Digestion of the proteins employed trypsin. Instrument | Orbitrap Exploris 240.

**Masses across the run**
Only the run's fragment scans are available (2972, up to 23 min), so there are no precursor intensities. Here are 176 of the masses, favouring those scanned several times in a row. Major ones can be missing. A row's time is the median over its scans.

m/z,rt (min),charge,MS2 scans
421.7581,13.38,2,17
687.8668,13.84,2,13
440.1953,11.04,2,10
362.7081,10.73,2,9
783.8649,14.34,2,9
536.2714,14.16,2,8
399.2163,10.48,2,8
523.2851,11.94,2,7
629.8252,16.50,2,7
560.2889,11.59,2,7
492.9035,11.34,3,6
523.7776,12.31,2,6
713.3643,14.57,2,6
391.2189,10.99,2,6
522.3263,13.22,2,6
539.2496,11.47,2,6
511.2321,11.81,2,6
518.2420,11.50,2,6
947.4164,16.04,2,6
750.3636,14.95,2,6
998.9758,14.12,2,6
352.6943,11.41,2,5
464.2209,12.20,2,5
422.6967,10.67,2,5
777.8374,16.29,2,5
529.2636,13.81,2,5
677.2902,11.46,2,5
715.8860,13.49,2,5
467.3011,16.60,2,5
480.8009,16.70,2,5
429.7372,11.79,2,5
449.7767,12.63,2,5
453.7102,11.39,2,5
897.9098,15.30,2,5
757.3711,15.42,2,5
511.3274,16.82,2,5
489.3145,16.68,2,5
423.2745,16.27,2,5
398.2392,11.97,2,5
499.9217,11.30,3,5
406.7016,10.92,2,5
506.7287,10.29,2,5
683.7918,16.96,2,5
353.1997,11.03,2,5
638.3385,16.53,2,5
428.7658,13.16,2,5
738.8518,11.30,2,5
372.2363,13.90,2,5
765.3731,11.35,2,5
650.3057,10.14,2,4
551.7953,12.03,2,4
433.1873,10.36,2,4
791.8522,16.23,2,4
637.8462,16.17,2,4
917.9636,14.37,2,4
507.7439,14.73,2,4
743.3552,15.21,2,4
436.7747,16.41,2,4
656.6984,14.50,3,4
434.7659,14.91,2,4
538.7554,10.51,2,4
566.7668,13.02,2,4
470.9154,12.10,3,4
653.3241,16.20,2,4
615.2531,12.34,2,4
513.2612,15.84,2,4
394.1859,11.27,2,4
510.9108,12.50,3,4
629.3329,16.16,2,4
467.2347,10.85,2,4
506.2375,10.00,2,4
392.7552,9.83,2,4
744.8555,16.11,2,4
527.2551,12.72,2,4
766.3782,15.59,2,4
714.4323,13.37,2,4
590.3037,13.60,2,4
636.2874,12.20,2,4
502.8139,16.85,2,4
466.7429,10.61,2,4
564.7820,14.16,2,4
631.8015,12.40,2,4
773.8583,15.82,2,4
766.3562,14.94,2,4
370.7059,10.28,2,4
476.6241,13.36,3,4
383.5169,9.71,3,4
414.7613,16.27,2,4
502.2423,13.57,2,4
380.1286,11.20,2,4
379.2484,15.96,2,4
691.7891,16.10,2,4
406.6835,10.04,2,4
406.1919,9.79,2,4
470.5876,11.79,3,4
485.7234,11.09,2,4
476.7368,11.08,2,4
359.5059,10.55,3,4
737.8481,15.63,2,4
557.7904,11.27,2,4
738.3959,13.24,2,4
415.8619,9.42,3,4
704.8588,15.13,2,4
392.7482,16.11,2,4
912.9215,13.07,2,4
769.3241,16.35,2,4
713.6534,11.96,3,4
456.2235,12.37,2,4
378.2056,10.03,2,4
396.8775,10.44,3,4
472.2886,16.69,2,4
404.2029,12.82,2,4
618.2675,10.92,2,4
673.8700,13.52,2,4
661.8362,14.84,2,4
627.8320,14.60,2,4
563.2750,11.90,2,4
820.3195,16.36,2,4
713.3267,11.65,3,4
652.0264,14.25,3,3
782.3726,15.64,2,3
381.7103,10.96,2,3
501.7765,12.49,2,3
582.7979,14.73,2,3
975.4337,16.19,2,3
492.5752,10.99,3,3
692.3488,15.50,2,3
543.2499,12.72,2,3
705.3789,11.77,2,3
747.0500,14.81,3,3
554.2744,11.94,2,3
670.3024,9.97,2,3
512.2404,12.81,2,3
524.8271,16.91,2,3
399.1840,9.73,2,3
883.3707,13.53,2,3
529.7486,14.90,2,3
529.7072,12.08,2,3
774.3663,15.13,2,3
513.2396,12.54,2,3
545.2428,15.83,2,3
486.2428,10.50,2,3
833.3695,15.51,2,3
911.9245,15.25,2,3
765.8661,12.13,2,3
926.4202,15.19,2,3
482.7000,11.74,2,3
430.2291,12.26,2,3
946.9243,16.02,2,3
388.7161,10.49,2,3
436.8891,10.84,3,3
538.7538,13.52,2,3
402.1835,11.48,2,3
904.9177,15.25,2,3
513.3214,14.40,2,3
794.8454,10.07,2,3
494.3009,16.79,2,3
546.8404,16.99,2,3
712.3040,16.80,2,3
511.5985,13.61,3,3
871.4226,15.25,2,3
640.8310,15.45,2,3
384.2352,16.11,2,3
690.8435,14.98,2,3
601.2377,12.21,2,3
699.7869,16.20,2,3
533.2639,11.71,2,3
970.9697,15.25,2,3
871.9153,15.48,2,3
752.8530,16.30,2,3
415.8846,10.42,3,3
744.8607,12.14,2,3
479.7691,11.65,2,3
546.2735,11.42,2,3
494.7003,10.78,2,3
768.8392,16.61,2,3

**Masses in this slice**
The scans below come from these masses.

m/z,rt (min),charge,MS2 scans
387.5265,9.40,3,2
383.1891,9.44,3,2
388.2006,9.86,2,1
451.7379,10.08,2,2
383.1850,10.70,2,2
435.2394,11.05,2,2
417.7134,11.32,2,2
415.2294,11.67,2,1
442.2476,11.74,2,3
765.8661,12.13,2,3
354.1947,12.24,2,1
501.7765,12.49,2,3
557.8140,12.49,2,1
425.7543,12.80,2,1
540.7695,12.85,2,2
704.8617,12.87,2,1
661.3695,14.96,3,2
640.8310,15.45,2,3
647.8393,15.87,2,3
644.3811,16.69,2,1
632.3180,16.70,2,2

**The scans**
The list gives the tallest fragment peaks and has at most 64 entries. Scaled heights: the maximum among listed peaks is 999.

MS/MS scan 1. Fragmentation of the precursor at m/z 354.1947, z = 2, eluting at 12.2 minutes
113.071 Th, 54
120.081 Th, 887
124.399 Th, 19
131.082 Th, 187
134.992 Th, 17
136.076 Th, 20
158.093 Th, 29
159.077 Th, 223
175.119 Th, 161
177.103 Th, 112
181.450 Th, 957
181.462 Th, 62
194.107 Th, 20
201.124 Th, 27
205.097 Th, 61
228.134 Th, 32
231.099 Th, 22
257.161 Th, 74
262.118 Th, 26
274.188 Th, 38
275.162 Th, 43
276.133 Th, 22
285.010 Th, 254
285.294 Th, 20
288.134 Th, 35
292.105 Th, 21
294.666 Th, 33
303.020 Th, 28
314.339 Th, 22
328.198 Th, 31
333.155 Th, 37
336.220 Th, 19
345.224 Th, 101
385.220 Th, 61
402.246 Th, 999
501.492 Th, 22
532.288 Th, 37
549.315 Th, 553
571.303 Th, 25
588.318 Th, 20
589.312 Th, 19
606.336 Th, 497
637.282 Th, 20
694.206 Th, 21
Putative IDs:
  TGFGAVR: almost certain
Peak labels: 402.246: y4, 120.081: imm. F, 549.315: y5, 606.336: y6, 159.077: b2, 131.082: a2, 175.119: y1, 177.103: internal-GF-CO, 345.224: y3, 257.161: y2-NH3, 385.220: y4-NH3, 205.097: internal-GF, 275.162: y5^2, 274.188: y2, 532.288: y5-NH3, 333.155: internal-GFGA, 288.134: b3-H2O, 228.134: internal-GAV, 328.198: y3-NH3, 158.093: y1-NH3, 262.118: internal-GFG, 276.133: internal-FGA, 589.312: y6-NH3

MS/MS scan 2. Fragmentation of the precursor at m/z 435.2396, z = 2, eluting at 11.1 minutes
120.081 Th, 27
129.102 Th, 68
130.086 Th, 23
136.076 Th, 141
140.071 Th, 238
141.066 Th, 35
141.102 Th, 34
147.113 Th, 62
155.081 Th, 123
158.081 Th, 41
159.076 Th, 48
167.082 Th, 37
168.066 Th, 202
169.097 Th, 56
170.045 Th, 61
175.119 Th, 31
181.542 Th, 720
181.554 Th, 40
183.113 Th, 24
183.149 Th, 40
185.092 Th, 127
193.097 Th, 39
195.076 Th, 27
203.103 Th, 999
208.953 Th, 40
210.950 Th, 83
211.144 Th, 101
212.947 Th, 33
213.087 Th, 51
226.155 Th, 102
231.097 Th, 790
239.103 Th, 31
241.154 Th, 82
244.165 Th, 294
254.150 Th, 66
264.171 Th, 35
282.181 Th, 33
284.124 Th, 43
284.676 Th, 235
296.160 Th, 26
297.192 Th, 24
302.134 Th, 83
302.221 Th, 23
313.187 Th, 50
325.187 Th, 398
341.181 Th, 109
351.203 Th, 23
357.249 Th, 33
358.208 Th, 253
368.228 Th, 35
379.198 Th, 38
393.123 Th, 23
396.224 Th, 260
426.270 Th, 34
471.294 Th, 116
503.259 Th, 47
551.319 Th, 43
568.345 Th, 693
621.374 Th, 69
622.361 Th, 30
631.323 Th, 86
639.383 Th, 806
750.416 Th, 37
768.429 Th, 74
Putative IDs:
  TEAPLNPK: almost certain
Peak labels: 203.103: a2, 639.383: y6, 231.097: b2, 568.345: y5, 325.187: internal-PLN, 244.165: y2, 396.224: internal-APLN, 358.208: y3, 284.676: y5^2, 471.294: y4, 341.181: y3-NH3, 226.155: y2-H2O, 211.144: internal-PL, 302.134: b3, 768.429: y7, 129.102: y1-H2O, 147.113: y1, 169.097: internal-AP, 213.087: b2-H2O, 551.319: y5-NH3, 284.124: b3-H2O, 183.149: internal-PL-CO, 750.416: y7-H2O, 141.102: internal-AP-CO, 282.181: internal-APL, 622.361: y6-NH3, 130.086: y1-NH3

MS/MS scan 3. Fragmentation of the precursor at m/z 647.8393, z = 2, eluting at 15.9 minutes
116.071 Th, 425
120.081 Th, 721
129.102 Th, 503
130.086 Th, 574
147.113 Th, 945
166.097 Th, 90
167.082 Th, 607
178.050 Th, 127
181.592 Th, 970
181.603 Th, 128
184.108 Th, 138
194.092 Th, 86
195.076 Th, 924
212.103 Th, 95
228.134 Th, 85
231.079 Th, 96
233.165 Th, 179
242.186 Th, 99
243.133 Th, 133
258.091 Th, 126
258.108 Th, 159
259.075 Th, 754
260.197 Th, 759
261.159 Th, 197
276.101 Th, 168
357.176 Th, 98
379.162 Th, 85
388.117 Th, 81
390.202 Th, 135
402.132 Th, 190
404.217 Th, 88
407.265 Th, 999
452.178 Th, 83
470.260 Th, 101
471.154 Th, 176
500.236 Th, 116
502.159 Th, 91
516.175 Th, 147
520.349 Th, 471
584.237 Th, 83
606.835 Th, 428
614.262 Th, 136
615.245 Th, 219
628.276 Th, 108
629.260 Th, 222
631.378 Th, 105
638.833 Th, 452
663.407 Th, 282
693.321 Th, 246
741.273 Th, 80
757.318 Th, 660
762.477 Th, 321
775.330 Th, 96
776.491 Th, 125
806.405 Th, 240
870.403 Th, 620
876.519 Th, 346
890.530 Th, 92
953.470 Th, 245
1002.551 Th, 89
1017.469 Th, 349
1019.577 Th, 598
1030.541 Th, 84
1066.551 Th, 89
Putative IDs:
  QM[Oxidation]E[Methyl]NIELFLK: about even
  QM[Oxidation]ENIE[Methyl]LFLK: less likely
The fragments leave the site open.
Peak labels (top candidate): 407.265: y3, 147.113: y1, 260.197: y2, 259.075: b2-NH3, 120.081: imm. F, 757.318: b6-H2O, 870.403: b7-H2O, 1019.577: y8, 130.086: y1-NH3, 129.102: y1-H2O, 520.349: y4, 638.833: precursor-H2O^2, 1017.469: b8-H2O, 876.519: y7, 762.477: y6, 629.260: b5-NH3, 261.159: internal-LF, 402.132: b3-NH3, 233.165: internal-LF-CO, 276.101: b2, 258.108: internal-E[Methyl]N, 516.175: b4-NH3, 390.202: internal-ELF, 243.133: internal-IE, 258.091: b2-H2O, 500.236: internal-E[Methyl]NIE, 628.276: b5-H2O, 631.378: y5-H2O, 470.260: internal-NIEL, 242.186: y2-H2O, 357.176: internal-NIE, 775.330: b6, 212.103: b2-CH4SO, 1002.551: y8-NH3, 228.134: internal-NI

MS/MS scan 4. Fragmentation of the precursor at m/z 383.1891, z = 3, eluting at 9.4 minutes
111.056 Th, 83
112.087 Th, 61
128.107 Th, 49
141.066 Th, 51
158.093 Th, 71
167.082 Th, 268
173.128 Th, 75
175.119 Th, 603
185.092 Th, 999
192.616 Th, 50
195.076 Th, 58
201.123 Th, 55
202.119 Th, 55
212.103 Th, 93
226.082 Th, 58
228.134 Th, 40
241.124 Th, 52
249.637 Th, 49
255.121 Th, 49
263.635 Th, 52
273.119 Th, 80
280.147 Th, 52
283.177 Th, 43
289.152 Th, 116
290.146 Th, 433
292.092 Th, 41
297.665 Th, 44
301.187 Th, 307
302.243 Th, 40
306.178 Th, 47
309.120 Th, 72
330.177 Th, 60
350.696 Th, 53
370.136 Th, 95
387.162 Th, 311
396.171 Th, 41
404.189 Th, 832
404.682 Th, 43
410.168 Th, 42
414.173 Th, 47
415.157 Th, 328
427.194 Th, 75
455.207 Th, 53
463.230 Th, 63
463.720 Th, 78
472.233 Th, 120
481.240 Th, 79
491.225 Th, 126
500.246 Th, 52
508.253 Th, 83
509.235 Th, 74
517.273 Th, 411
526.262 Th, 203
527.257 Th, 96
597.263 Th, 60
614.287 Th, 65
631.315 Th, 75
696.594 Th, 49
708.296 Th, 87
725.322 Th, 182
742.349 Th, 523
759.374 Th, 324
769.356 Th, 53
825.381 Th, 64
Putative IDs:
  [Dimethyl]-QTMQNLNDR: highly likely
Peak labels: 404.189: y3, 175.119: y1, 742.349: y6-NH3, 290.146: y2, 517.273: y4, 759.374: y6, 387.162: y3-NH3, 273.119: y2-NH3, 631.315: y5, 158.093: y1-NH3, 614.287: y5-NH3, 112.087: imm. R-NH3, 500.246: y4-NH3, 228.134: internal-NL

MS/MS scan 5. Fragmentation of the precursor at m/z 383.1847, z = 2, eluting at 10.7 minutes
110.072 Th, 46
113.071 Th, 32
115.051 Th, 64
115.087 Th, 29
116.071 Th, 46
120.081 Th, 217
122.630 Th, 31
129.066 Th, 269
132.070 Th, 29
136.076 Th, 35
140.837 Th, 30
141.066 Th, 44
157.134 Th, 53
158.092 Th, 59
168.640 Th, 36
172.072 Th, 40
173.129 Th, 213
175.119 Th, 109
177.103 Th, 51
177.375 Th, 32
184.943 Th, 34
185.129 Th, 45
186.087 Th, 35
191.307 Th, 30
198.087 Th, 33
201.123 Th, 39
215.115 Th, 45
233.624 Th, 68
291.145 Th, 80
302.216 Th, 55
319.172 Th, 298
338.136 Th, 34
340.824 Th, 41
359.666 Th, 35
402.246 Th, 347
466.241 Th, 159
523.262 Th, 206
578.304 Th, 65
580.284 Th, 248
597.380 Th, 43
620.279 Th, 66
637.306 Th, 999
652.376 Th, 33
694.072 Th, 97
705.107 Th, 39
Putative IDs:
  GAGGGFGSR: almost certain
Peak labels: 637.306: y7, 319.172: y3, 129.066: b2, 580.284: y6, 120.081: imm. F, 523.262: y5, 466.241: y4, 175.119: y1, 233.624: y4^2, 620.279: y7-NH3, 115.051: internal-GG, 158.092: a3, 172.072: internal-GGG, 186.087: b3

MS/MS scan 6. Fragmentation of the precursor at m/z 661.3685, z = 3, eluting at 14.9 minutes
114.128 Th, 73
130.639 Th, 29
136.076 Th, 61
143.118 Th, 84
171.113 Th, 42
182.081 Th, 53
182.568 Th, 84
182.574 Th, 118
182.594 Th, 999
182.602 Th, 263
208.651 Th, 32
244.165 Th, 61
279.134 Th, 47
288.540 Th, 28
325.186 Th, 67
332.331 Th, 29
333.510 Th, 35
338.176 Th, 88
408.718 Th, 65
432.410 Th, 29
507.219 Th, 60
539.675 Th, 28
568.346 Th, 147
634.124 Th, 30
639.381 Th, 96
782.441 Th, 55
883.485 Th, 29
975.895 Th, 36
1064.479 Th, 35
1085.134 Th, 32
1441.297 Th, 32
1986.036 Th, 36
Putative IDs:
  VAPE[Methyl]EHPVLLTE[Methyl]APLNPK: less likely
  VAPEE[Methyl]HPVLLTE[Methyl]APLNPK: less likely
The fragments leave the site open.
Peak labels (top candidate): 568.346: y5, 639.381: y6, 143.118: a2, 244.165: y2, 782.441: y7, 171.113: b2, 883.485: y8

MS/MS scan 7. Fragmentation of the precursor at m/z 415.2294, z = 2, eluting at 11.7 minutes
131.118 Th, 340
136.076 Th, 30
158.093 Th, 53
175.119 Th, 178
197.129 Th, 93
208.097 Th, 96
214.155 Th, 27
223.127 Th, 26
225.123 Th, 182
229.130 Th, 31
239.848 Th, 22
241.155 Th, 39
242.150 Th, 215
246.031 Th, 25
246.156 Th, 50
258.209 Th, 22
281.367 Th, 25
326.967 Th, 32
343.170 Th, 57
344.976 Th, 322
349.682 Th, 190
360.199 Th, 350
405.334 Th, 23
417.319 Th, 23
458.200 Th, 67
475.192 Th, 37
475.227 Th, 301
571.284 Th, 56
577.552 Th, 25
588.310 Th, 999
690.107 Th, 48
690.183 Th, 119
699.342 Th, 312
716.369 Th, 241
Putative IDs:
  LQIDNAR: almost certain
Peak labels: 588.310: y5, 360.199: y3, 699.342: y6-NH3, 475.227: y4, 716.369: y6, 242.150: b2, 349.682: y6-H2O^2, 225.123: b2-NH3, 175.119: y1, 458.200: y4-NH3, 343.170: y3-NH3, 571.284: y5-NH3, 158.093: y1-NH3, 246.156: y2, 229.130: y2-NH3, 214.155: a2

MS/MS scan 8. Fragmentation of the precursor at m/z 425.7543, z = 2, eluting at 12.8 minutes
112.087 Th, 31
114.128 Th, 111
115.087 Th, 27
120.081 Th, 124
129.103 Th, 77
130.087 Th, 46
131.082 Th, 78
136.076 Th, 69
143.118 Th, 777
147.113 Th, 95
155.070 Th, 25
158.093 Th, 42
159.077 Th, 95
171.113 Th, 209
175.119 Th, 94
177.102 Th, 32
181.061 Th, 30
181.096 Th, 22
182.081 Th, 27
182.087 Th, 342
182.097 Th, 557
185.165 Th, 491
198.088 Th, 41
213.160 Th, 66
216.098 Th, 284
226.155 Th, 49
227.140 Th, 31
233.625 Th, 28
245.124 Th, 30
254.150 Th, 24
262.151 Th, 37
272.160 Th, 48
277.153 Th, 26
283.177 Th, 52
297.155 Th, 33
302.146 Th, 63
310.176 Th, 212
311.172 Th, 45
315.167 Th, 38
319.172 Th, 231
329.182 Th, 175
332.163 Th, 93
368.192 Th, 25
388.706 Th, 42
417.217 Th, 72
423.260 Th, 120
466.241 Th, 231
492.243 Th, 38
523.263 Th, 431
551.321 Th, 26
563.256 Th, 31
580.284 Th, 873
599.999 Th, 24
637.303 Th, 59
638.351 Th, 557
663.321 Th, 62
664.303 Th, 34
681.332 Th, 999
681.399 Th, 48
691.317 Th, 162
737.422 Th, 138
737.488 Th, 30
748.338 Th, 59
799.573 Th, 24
Putative IDs:
  LVSQLYK: almost certain
Peak labels: 638.351: y5, 185.165: a2, 310.176: y2, 329.182: internal-SQL, 737.422: y6, 423.260: y3, 147.113: y1, 129.103: y1-H2O, 136.076: imm. Y, 213.160: b2, 130.087: y1-NH3, 311.172: internal-SQL-H2O, 492.243: internal-SQLY, 315.167: internal-VSQ, 297.155: internal-VSQ-H2O, 551.321: y4

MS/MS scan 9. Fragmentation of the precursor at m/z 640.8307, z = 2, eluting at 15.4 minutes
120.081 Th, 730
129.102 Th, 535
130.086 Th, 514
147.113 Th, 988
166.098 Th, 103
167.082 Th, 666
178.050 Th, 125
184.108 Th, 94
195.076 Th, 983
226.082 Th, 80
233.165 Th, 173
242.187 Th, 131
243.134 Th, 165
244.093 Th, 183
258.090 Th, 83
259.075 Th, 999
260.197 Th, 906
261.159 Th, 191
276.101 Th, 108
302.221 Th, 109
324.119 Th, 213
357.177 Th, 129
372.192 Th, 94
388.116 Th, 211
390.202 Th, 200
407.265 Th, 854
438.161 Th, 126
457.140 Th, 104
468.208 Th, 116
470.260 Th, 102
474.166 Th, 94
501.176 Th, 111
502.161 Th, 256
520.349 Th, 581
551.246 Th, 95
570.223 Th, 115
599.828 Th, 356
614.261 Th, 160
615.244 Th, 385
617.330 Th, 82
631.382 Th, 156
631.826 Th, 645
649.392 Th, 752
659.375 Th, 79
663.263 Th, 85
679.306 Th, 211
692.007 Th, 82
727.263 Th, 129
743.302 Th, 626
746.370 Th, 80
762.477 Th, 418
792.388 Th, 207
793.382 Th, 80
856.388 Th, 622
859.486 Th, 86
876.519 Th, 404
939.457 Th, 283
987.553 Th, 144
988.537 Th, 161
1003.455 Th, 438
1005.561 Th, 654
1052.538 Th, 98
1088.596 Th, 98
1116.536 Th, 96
Putative IDs:
  QM[Oxidation]ENIELFLK: almost certain
Peak labels: 259.075: b2-NH3, 147.113: y1, 260.197: y2, 407.265: y3, 649.392: y5, 120.081: imm. F, 1005.561: y8, 631.826: precursor-H2O^2, 743.302: b6-H2O, 856.388: b7-H2O, 520.349: y4, 129.102: y1-H2O, 130.086: y1-NH3, 1003.455: b8-H2O, 762.477: y6, 876.519: y7, 615.244: b5-NH3, 502.161: b4-NH3, 388.116: b3-NH3, 390.202: internal-ELF, 261.159: internal-LF, 244.093: internal-EN, 233.165: internal-LF-CO, 243.134: internal-IE, 988.537: y8-NH3, 614.261: b5-H2O, 631.382: y5-H2O, 987.553: y8-H2O, 242.187: y2-H2O, 357.177: internal-ENI, 501.176: b4-H2O, 276.101: b2, 470.260: internal-NIEL, 1088.596: y9-CH4SO, 1116.536: b9-H2O, 372.192: internal-ELF-H2O, 859.486: y7-NH3, 258.090: b2-H2O, 226.082: internal-EN-H2O

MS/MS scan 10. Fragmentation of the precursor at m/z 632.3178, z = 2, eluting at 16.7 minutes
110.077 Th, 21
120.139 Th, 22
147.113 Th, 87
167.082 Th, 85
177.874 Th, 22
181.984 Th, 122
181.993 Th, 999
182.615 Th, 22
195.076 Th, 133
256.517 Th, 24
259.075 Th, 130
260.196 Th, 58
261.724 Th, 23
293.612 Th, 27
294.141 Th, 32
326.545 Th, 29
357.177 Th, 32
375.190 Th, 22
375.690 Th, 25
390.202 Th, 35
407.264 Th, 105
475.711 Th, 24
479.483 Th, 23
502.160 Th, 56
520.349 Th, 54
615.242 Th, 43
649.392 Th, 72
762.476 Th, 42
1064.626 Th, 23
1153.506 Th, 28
Compared with scan 9, the neutral mass is about 17.03 Da lighter. Shared peaks include that scan's y1, y2, y3, y4, y5 and y6. Shifted by that mass: scan 9's b2 to 259.075.
Putative IDs:
  [Gln->pyro-Glu]-QM[Oxidation]ENIELFLK: almost certain
Peak labels: 195.076: b2-CH4SO, 259.075: b2, 407.264: y3, 147.113: y1, 649.392: y5, 260.196: y2, 502.160: b4, 520.349: y4, 615.242: b5, 762.476: y6, 390.202: internal-ELF, 357.177: internal-ENI

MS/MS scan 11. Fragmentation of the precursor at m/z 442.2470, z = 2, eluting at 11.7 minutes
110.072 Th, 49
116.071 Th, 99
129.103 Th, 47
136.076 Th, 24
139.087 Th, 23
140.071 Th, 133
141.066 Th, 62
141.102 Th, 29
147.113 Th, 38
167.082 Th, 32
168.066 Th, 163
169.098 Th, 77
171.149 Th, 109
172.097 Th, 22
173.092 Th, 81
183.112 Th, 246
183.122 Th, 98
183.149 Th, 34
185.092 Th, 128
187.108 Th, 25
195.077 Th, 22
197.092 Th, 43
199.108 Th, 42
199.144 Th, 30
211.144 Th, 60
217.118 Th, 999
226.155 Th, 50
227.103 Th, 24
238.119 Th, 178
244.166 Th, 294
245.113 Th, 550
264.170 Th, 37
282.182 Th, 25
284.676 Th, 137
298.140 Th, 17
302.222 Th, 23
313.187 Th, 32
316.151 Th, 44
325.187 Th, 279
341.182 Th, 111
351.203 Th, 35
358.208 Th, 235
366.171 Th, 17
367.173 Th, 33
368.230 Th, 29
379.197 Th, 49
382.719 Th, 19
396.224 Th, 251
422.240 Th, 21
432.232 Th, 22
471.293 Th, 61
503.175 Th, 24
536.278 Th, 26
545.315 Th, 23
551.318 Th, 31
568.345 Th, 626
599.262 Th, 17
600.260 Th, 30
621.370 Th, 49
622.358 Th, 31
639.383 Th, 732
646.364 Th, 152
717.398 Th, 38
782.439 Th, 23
Putative IDs: no reliable match

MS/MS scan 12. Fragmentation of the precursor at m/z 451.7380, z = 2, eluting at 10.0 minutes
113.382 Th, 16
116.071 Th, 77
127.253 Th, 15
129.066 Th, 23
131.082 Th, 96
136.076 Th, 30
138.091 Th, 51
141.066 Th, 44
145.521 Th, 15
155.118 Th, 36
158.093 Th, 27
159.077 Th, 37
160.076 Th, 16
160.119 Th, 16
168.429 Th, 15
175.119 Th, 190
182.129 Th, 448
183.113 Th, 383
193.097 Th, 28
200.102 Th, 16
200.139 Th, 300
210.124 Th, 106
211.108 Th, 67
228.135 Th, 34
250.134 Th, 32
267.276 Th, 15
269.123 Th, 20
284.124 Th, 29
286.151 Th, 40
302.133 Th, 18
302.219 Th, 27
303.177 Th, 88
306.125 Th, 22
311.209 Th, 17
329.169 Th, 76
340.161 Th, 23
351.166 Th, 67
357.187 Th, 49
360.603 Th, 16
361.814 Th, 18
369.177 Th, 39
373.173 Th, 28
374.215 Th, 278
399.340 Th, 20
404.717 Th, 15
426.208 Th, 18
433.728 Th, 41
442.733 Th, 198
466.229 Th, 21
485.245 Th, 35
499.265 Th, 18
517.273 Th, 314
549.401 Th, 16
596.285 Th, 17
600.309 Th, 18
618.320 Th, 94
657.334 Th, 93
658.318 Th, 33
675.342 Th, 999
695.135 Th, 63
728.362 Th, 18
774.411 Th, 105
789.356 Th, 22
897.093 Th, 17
Putative IDs:
  QVKE[Methyl]NDR: about even
  QVKEND[Methyl]R: less likely
The fragments leave the site open.
Peak labels (top candidate): 675.342: y5, 200.139: a2, 442.733: precursor-H2O^2, 175.119: y1, 210.124: b2-H2O, 774.411: y6, 657.334: y5-H2O, 329.169: y5-H2O^2, 211.108: b2-NH3, 228.135: b2, 658.318: y5-NH3, 158.093: y1-NH3, 728.362: b6

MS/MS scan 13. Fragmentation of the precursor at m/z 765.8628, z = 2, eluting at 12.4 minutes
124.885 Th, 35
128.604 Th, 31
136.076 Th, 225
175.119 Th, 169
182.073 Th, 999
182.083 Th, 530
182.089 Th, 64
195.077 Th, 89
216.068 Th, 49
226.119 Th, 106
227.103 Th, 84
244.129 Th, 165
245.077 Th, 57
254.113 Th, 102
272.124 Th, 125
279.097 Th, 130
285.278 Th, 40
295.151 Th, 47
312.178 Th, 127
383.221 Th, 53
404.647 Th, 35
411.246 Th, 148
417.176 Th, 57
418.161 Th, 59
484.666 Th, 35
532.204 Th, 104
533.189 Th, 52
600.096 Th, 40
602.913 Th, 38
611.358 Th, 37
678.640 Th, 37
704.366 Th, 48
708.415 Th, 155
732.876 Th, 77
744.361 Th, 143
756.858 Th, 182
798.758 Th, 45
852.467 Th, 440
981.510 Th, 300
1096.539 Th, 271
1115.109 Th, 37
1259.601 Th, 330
Putative IDs:
  QEYEESGPSIVHR: almost certain
Peak labels: 852.467: y8, 981.510: y9, 136.076: imm. Y, 756.858: precursor-H2O^2, 175.119: y1, 708.415: y6, 411.246: y3, 312.178: y2, 532.204: b4-H2O, 383.221: y7^2, 533.189: b4-NH3, 295.151: y2-NH3, 611.358: y5

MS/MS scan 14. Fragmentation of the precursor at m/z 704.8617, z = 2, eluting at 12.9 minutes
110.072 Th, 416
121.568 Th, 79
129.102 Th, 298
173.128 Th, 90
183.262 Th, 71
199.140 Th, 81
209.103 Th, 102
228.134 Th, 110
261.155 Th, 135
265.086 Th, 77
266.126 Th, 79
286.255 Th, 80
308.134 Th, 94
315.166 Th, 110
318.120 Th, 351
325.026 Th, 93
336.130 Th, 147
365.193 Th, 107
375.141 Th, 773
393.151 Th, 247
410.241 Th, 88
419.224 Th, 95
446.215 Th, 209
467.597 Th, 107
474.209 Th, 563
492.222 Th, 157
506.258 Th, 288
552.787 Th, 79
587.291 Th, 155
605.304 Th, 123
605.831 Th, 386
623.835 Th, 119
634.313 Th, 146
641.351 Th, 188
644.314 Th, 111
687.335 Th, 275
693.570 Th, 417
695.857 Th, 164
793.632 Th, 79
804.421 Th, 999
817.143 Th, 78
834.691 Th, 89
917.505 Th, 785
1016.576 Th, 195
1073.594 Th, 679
Putative IDs:
  [Gln->pyro-Glu]-QSHGVIGLQSGTNK: almost certain
Peak labels: 804.421: y8, 917.505: y9, 375.141: b4-H2O, 1073.594: y11, 474.209: b5-H2O, 110.072: imm. H, 605.831: y12^2, 318.120: b3-H2O, 129.102: y1-H2O, 506.258: y5, 393.151: b4, 1016.576: y10, 695.857: precursor-H2O^2, 492.222: b5, 587.291: b6-H2O, 336.130: b3, 634.313: y6, 261.155: y2, 605.304: b6, 644.314: b7-H2O, 365.193: y7-H2O^2, 419.224: y4, 308.134: a3

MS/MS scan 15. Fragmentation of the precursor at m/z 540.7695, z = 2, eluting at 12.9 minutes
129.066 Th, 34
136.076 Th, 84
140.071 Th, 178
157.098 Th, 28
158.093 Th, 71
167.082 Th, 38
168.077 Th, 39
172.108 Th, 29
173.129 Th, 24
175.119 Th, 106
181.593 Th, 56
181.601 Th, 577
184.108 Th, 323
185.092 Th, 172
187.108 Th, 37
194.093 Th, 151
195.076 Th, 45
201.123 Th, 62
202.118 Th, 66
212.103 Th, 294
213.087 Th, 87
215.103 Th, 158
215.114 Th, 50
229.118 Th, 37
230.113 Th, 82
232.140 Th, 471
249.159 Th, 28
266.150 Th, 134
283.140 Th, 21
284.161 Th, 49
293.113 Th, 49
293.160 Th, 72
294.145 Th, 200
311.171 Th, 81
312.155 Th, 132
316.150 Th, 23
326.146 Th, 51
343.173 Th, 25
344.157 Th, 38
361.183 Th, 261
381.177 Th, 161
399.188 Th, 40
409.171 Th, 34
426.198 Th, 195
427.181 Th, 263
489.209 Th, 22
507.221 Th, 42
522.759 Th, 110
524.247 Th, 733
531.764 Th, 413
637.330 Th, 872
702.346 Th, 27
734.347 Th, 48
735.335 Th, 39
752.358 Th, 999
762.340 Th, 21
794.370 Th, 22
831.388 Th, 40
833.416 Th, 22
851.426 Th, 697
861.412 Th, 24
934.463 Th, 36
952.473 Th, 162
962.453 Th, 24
Putative IDs:
  QTVDLYEGR: almost certain
Peak labels: 752.358: y6, 637.330: y5, 524.247: y4, 851.426: y7, 232.140: y2, 531.764: precursor-H2O^2, 212.103: b2-H2O, 427.181: b4-NH3, 361.183: y3, 426.198: b4-H2O, 952.473: y8, 215.103: internal-VD, 312.155: b3-NH3, 175.119: y1, 213.087: b2-NH3, 136.076: imm. Y, 230.113: b2, 311.171: b3-H2O, 158.093: y1-NH3, 202.118: a2, 201.123: internal-TV, 215.114: y2-NH3, 293.113: internal-YE, 734.347: y6-H2O, 507.221: y4-NH3, 831.388: b7-H2O, 735.335: y6-NH3, 344.157: y3-NH3, 187.108: internal-VD-CO, 229.118: internal-DL, 934.463: y8-H2O, 702.346: b6-H2O, 343.173: y3-H2O, 173.129: internal-TV-CO, 316.150: internal-TVD, 833.416: y7-H2O

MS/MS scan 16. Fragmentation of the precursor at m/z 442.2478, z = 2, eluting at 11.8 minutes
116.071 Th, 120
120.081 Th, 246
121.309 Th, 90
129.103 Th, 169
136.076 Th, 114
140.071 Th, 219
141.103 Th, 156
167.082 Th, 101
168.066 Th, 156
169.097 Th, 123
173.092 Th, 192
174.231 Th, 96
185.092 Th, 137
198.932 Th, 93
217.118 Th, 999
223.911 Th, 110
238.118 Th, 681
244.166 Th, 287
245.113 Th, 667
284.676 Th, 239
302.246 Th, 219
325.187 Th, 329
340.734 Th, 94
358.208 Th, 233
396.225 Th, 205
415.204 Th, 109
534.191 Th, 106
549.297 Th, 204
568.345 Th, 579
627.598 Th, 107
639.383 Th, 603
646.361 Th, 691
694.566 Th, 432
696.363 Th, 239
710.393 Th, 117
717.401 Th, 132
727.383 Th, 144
Putative IDs: not identified

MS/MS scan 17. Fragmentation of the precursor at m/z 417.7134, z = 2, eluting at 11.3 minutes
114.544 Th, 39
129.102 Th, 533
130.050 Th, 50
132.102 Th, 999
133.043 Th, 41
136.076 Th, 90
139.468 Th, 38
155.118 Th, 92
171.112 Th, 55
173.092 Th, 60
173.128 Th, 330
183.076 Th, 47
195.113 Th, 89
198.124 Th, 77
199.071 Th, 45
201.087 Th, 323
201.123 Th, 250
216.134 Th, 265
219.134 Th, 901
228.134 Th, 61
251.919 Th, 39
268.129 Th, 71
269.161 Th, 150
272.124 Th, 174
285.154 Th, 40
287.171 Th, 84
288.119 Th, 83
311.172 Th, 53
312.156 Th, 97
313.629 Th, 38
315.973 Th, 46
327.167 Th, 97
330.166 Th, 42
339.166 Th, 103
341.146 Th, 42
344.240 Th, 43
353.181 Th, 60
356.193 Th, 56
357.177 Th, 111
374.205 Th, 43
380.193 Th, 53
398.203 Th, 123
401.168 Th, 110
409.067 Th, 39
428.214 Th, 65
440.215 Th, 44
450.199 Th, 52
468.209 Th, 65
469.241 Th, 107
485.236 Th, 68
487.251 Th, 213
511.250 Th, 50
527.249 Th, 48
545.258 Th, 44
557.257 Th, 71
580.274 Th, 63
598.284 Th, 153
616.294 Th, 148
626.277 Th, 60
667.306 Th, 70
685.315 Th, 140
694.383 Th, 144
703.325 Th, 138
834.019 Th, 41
Putative IDs:
  SKAEAESL: almost certain
Peak labels: 132.102: y1, 219.134: y2, 201.087: internal-AE, 216.134: b2, 201.123: y2-H2O, 487.251: b5, 272.124: internal-AEA, 598.284: b6-H2O, 269.161: b3-H2O, 616.294: b6, 685.315: b7-H2O, 703.325: b7, 398.203: b4-H2O, 401.168: internal-AEAE, 469.241: b5-H2O, 287.171: b3, 288.119: internal-AES, 198.124: b2-H2O, 173.092: internal-AE-CO, 183.076: internal-AE-H2O, 330.166: y3-H2O

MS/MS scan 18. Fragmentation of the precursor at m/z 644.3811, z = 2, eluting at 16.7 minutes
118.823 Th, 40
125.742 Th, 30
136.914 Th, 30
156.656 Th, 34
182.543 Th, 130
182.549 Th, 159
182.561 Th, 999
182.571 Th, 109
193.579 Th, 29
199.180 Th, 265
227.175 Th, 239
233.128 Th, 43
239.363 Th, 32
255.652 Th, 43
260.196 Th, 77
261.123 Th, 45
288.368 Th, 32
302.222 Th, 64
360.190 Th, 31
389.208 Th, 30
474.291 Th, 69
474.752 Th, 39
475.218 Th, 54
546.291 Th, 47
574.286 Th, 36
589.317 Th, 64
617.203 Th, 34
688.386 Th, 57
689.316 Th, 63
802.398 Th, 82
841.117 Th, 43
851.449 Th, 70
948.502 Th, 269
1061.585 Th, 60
Putative IDs:
  LILPYVDVDLK: almost certain
Peak labels: 948.502: y8, 199.180: a2, 227.175: b2, 260.196: y2, 851.449: y7, 474.291: y4, 589.317: y5, 689.316: internal-PYVDVD, 1061.585: y9, 688.386: y6, 475.218: internal-PYVD, 474.752: y8^2, 574.286: internal-PYVDV, 360.190: internal-PYV

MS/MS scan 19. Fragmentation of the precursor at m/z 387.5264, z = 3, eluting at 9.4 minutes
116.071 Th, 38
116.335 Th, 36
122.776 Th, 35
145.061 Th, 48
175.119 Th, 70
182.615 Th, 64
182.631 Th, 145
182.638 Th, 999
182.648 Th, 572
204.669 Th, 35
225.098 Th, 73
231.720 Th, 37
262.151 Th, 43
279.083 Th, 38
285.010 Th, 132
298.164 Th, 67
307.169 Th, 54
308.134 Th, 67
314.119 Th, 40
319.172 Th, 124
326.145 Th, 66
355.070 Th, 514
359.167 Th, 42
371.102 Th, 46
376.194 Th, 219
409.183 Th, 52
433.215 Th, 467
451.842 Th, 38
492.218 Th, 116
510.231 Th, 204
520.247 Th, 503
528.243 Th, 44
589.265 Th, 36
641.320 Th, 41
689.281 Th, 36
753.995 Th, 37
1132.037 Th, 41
Putative IDs:
  TSHTTISGGGSR: almost certain
Peak labels: 520.247: y6, 433.215: y5, 376.194: y4, 510.231: b5-H2O, 319.172: y3, 175.119: y1, 308.134: b3-H2O, 326.145: b3, 409.183: b4-H2O, 528.243: b5, 262.151: y2, 359.167: y4-NH3, 641.320: b6

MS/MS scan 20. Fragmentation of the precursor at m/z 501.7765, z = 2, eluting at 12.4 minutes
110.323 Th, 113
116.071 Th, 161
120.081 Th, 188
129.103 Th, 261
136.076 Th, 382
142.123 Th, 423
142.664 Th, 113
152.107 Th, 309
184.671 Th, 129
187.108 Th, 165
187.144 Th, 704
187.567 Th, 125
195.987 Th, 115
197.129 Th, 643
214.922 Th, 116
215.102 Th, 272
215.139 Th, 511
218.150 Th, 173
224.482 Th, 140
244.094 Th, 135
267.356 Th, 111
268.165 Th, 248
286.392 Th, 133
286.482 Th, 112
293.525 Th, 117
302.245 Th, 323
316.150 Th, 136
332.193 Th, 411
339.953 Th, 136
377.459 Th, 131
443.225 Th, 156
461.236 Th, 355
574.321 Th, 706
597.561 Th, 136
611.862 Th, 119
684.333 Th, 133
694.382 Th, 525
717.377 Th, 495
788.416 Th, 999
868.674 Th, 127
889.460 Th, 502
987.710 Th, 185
Putative IDs:
  LTAE[Methyl]IENAK: highly likely
Peak labels: 788.416: y7, 574.321: y5, 187.144: a2, 197.129: b2-H2O, 215.139: b2, 889.460: y8, 717.377: y6, 332.193: y3, 461.236: y4, 215.102: internal-AE[Methyl], 129.103: y1-H2O, 268.165: b3-H2O, 218.150: y2, 187.108: internal-AE[Methyl]-CO, 443.225: y4-H2O, 316.150: internal-TAE[Methyl], 244.094: internal-EN

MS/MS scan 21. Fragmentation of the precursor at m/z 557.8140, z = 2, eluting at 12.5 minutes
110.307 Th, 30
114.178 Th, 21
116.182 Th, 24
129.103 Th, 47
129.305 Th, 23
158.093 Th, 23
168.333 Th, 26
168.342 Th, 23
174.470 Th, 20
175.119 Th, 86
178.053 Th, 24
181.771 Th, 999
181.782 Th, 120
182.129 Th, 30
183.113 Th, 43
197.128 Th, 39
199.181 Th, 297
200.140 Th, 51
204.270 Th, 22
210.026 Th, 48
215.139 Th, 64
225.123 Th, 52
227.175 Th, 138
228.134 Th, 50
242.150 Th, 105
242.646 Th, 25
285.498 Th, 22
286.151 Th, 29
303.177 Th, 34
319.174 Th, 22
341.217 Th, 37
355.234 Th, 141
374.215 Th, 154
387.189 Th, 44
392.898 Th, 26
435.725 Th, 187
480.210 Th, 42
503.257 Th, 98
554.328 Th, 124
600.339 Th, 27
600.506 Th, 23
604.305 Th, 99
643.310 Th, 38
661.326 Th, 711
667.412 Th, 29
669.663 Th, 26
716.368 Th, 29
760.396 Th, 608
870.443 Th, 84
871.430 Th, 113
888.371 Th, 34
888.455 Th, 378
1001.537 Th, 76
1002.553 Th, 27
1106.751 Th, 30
Putative IDs:
  ILQVGTEAQR: almost certain
Peak labels: 661.326: y6, 760.396: y7, 888.455: y8, 199.181: a2, 435.725: y8-H2O^2, 374.215: y3, 355.234: b3, 227.175: b2, 871.430: y8-NH3, 242.150: internal-LQ, 604.305: y5, 503.257: y4, 175.119: y1, 870.443: y8-H2O, 1001.537: y9, 200.140: internal-QV-CO, 228.134: internal-QV, 387.189: internal-VGTE, 643.310: y6-H2O, 341.217: internal-LQV, 303.177: y2, 286.151: y2-NH3, 158.093: y1-NH3

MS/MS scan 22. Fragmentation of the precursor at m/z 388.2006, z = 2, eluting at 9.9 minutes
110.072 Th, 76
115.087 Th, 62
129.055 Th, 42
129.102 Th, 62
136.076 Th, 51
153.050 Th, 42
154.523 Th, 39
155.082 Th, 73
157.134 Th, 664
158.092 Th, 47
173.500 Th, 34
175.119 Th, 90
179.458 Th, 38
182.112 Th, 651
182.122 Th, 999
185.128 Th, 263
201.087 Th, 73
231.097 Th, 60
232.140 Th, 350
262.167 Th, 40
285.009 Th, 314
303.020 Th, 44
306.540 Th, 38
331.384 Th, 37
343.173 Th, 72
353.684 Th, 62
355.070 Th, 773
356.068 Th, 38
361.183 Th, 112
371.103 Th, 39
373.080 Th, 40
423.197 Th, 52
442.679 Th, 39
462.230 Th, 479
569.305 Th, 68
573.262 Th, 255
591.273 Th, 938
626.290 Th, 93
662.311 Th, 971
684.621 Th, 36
Putative IDs:
  LAETEGR: almost certain
Peak labels: 662.311: y6, 591.273: y5, 157.134: a2, 462.230: y4, 232.140: y2, 185.128: b2, 573.262: y5-H2O, 361.183: y3, 175.119: y1, 201.087: internal-AE, 343.173: y3-H2O, 231.097: internal-ET, 158.092: y1-NH3

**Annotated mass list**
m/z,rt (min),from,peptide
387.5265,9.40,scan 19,TSHTTISGGGSR
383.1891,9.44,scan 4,[Dimethyl]-QTMQNLNDR
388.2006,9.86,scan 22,LAETEGR
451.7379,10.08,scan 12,QVKE[Methyl]NDR (uncertain)
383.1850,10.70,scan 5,GAGGGFGSR
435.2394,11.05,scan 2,TEAPLNPK
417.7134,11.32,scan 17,SKAEAESL
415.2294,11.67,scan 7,LQIDNAR
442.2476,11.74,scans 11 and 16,unassigned
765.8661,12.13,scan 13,QEYEESGPSIVHR
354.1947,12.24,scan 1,TGFGAVR
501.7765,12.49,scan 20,LTAE[Methyl]IENAK
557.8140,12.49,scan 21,ILQVGTEAQR
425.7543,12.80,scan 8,LVSQLYK
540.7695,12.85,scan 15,QTVDLYEGR
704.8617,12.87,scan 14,[Gln->pyro-Glu]-QSHGVIGLQSGTNK
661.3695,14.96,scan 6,VAPE[Methyl]EHPVLLTE[Methyl]APLNPK (only a guess)
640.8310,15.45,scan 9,QM[Oxidation]ENIELFLK
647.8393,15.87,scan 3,QM[Oxidation]E[Methyl]NIELFLK (site uncertain)
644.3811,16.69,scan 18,LILPYVDVDLK
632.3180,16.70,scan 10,[Gln->pyro-Glu]-QM[Oxidation]ENIELFLK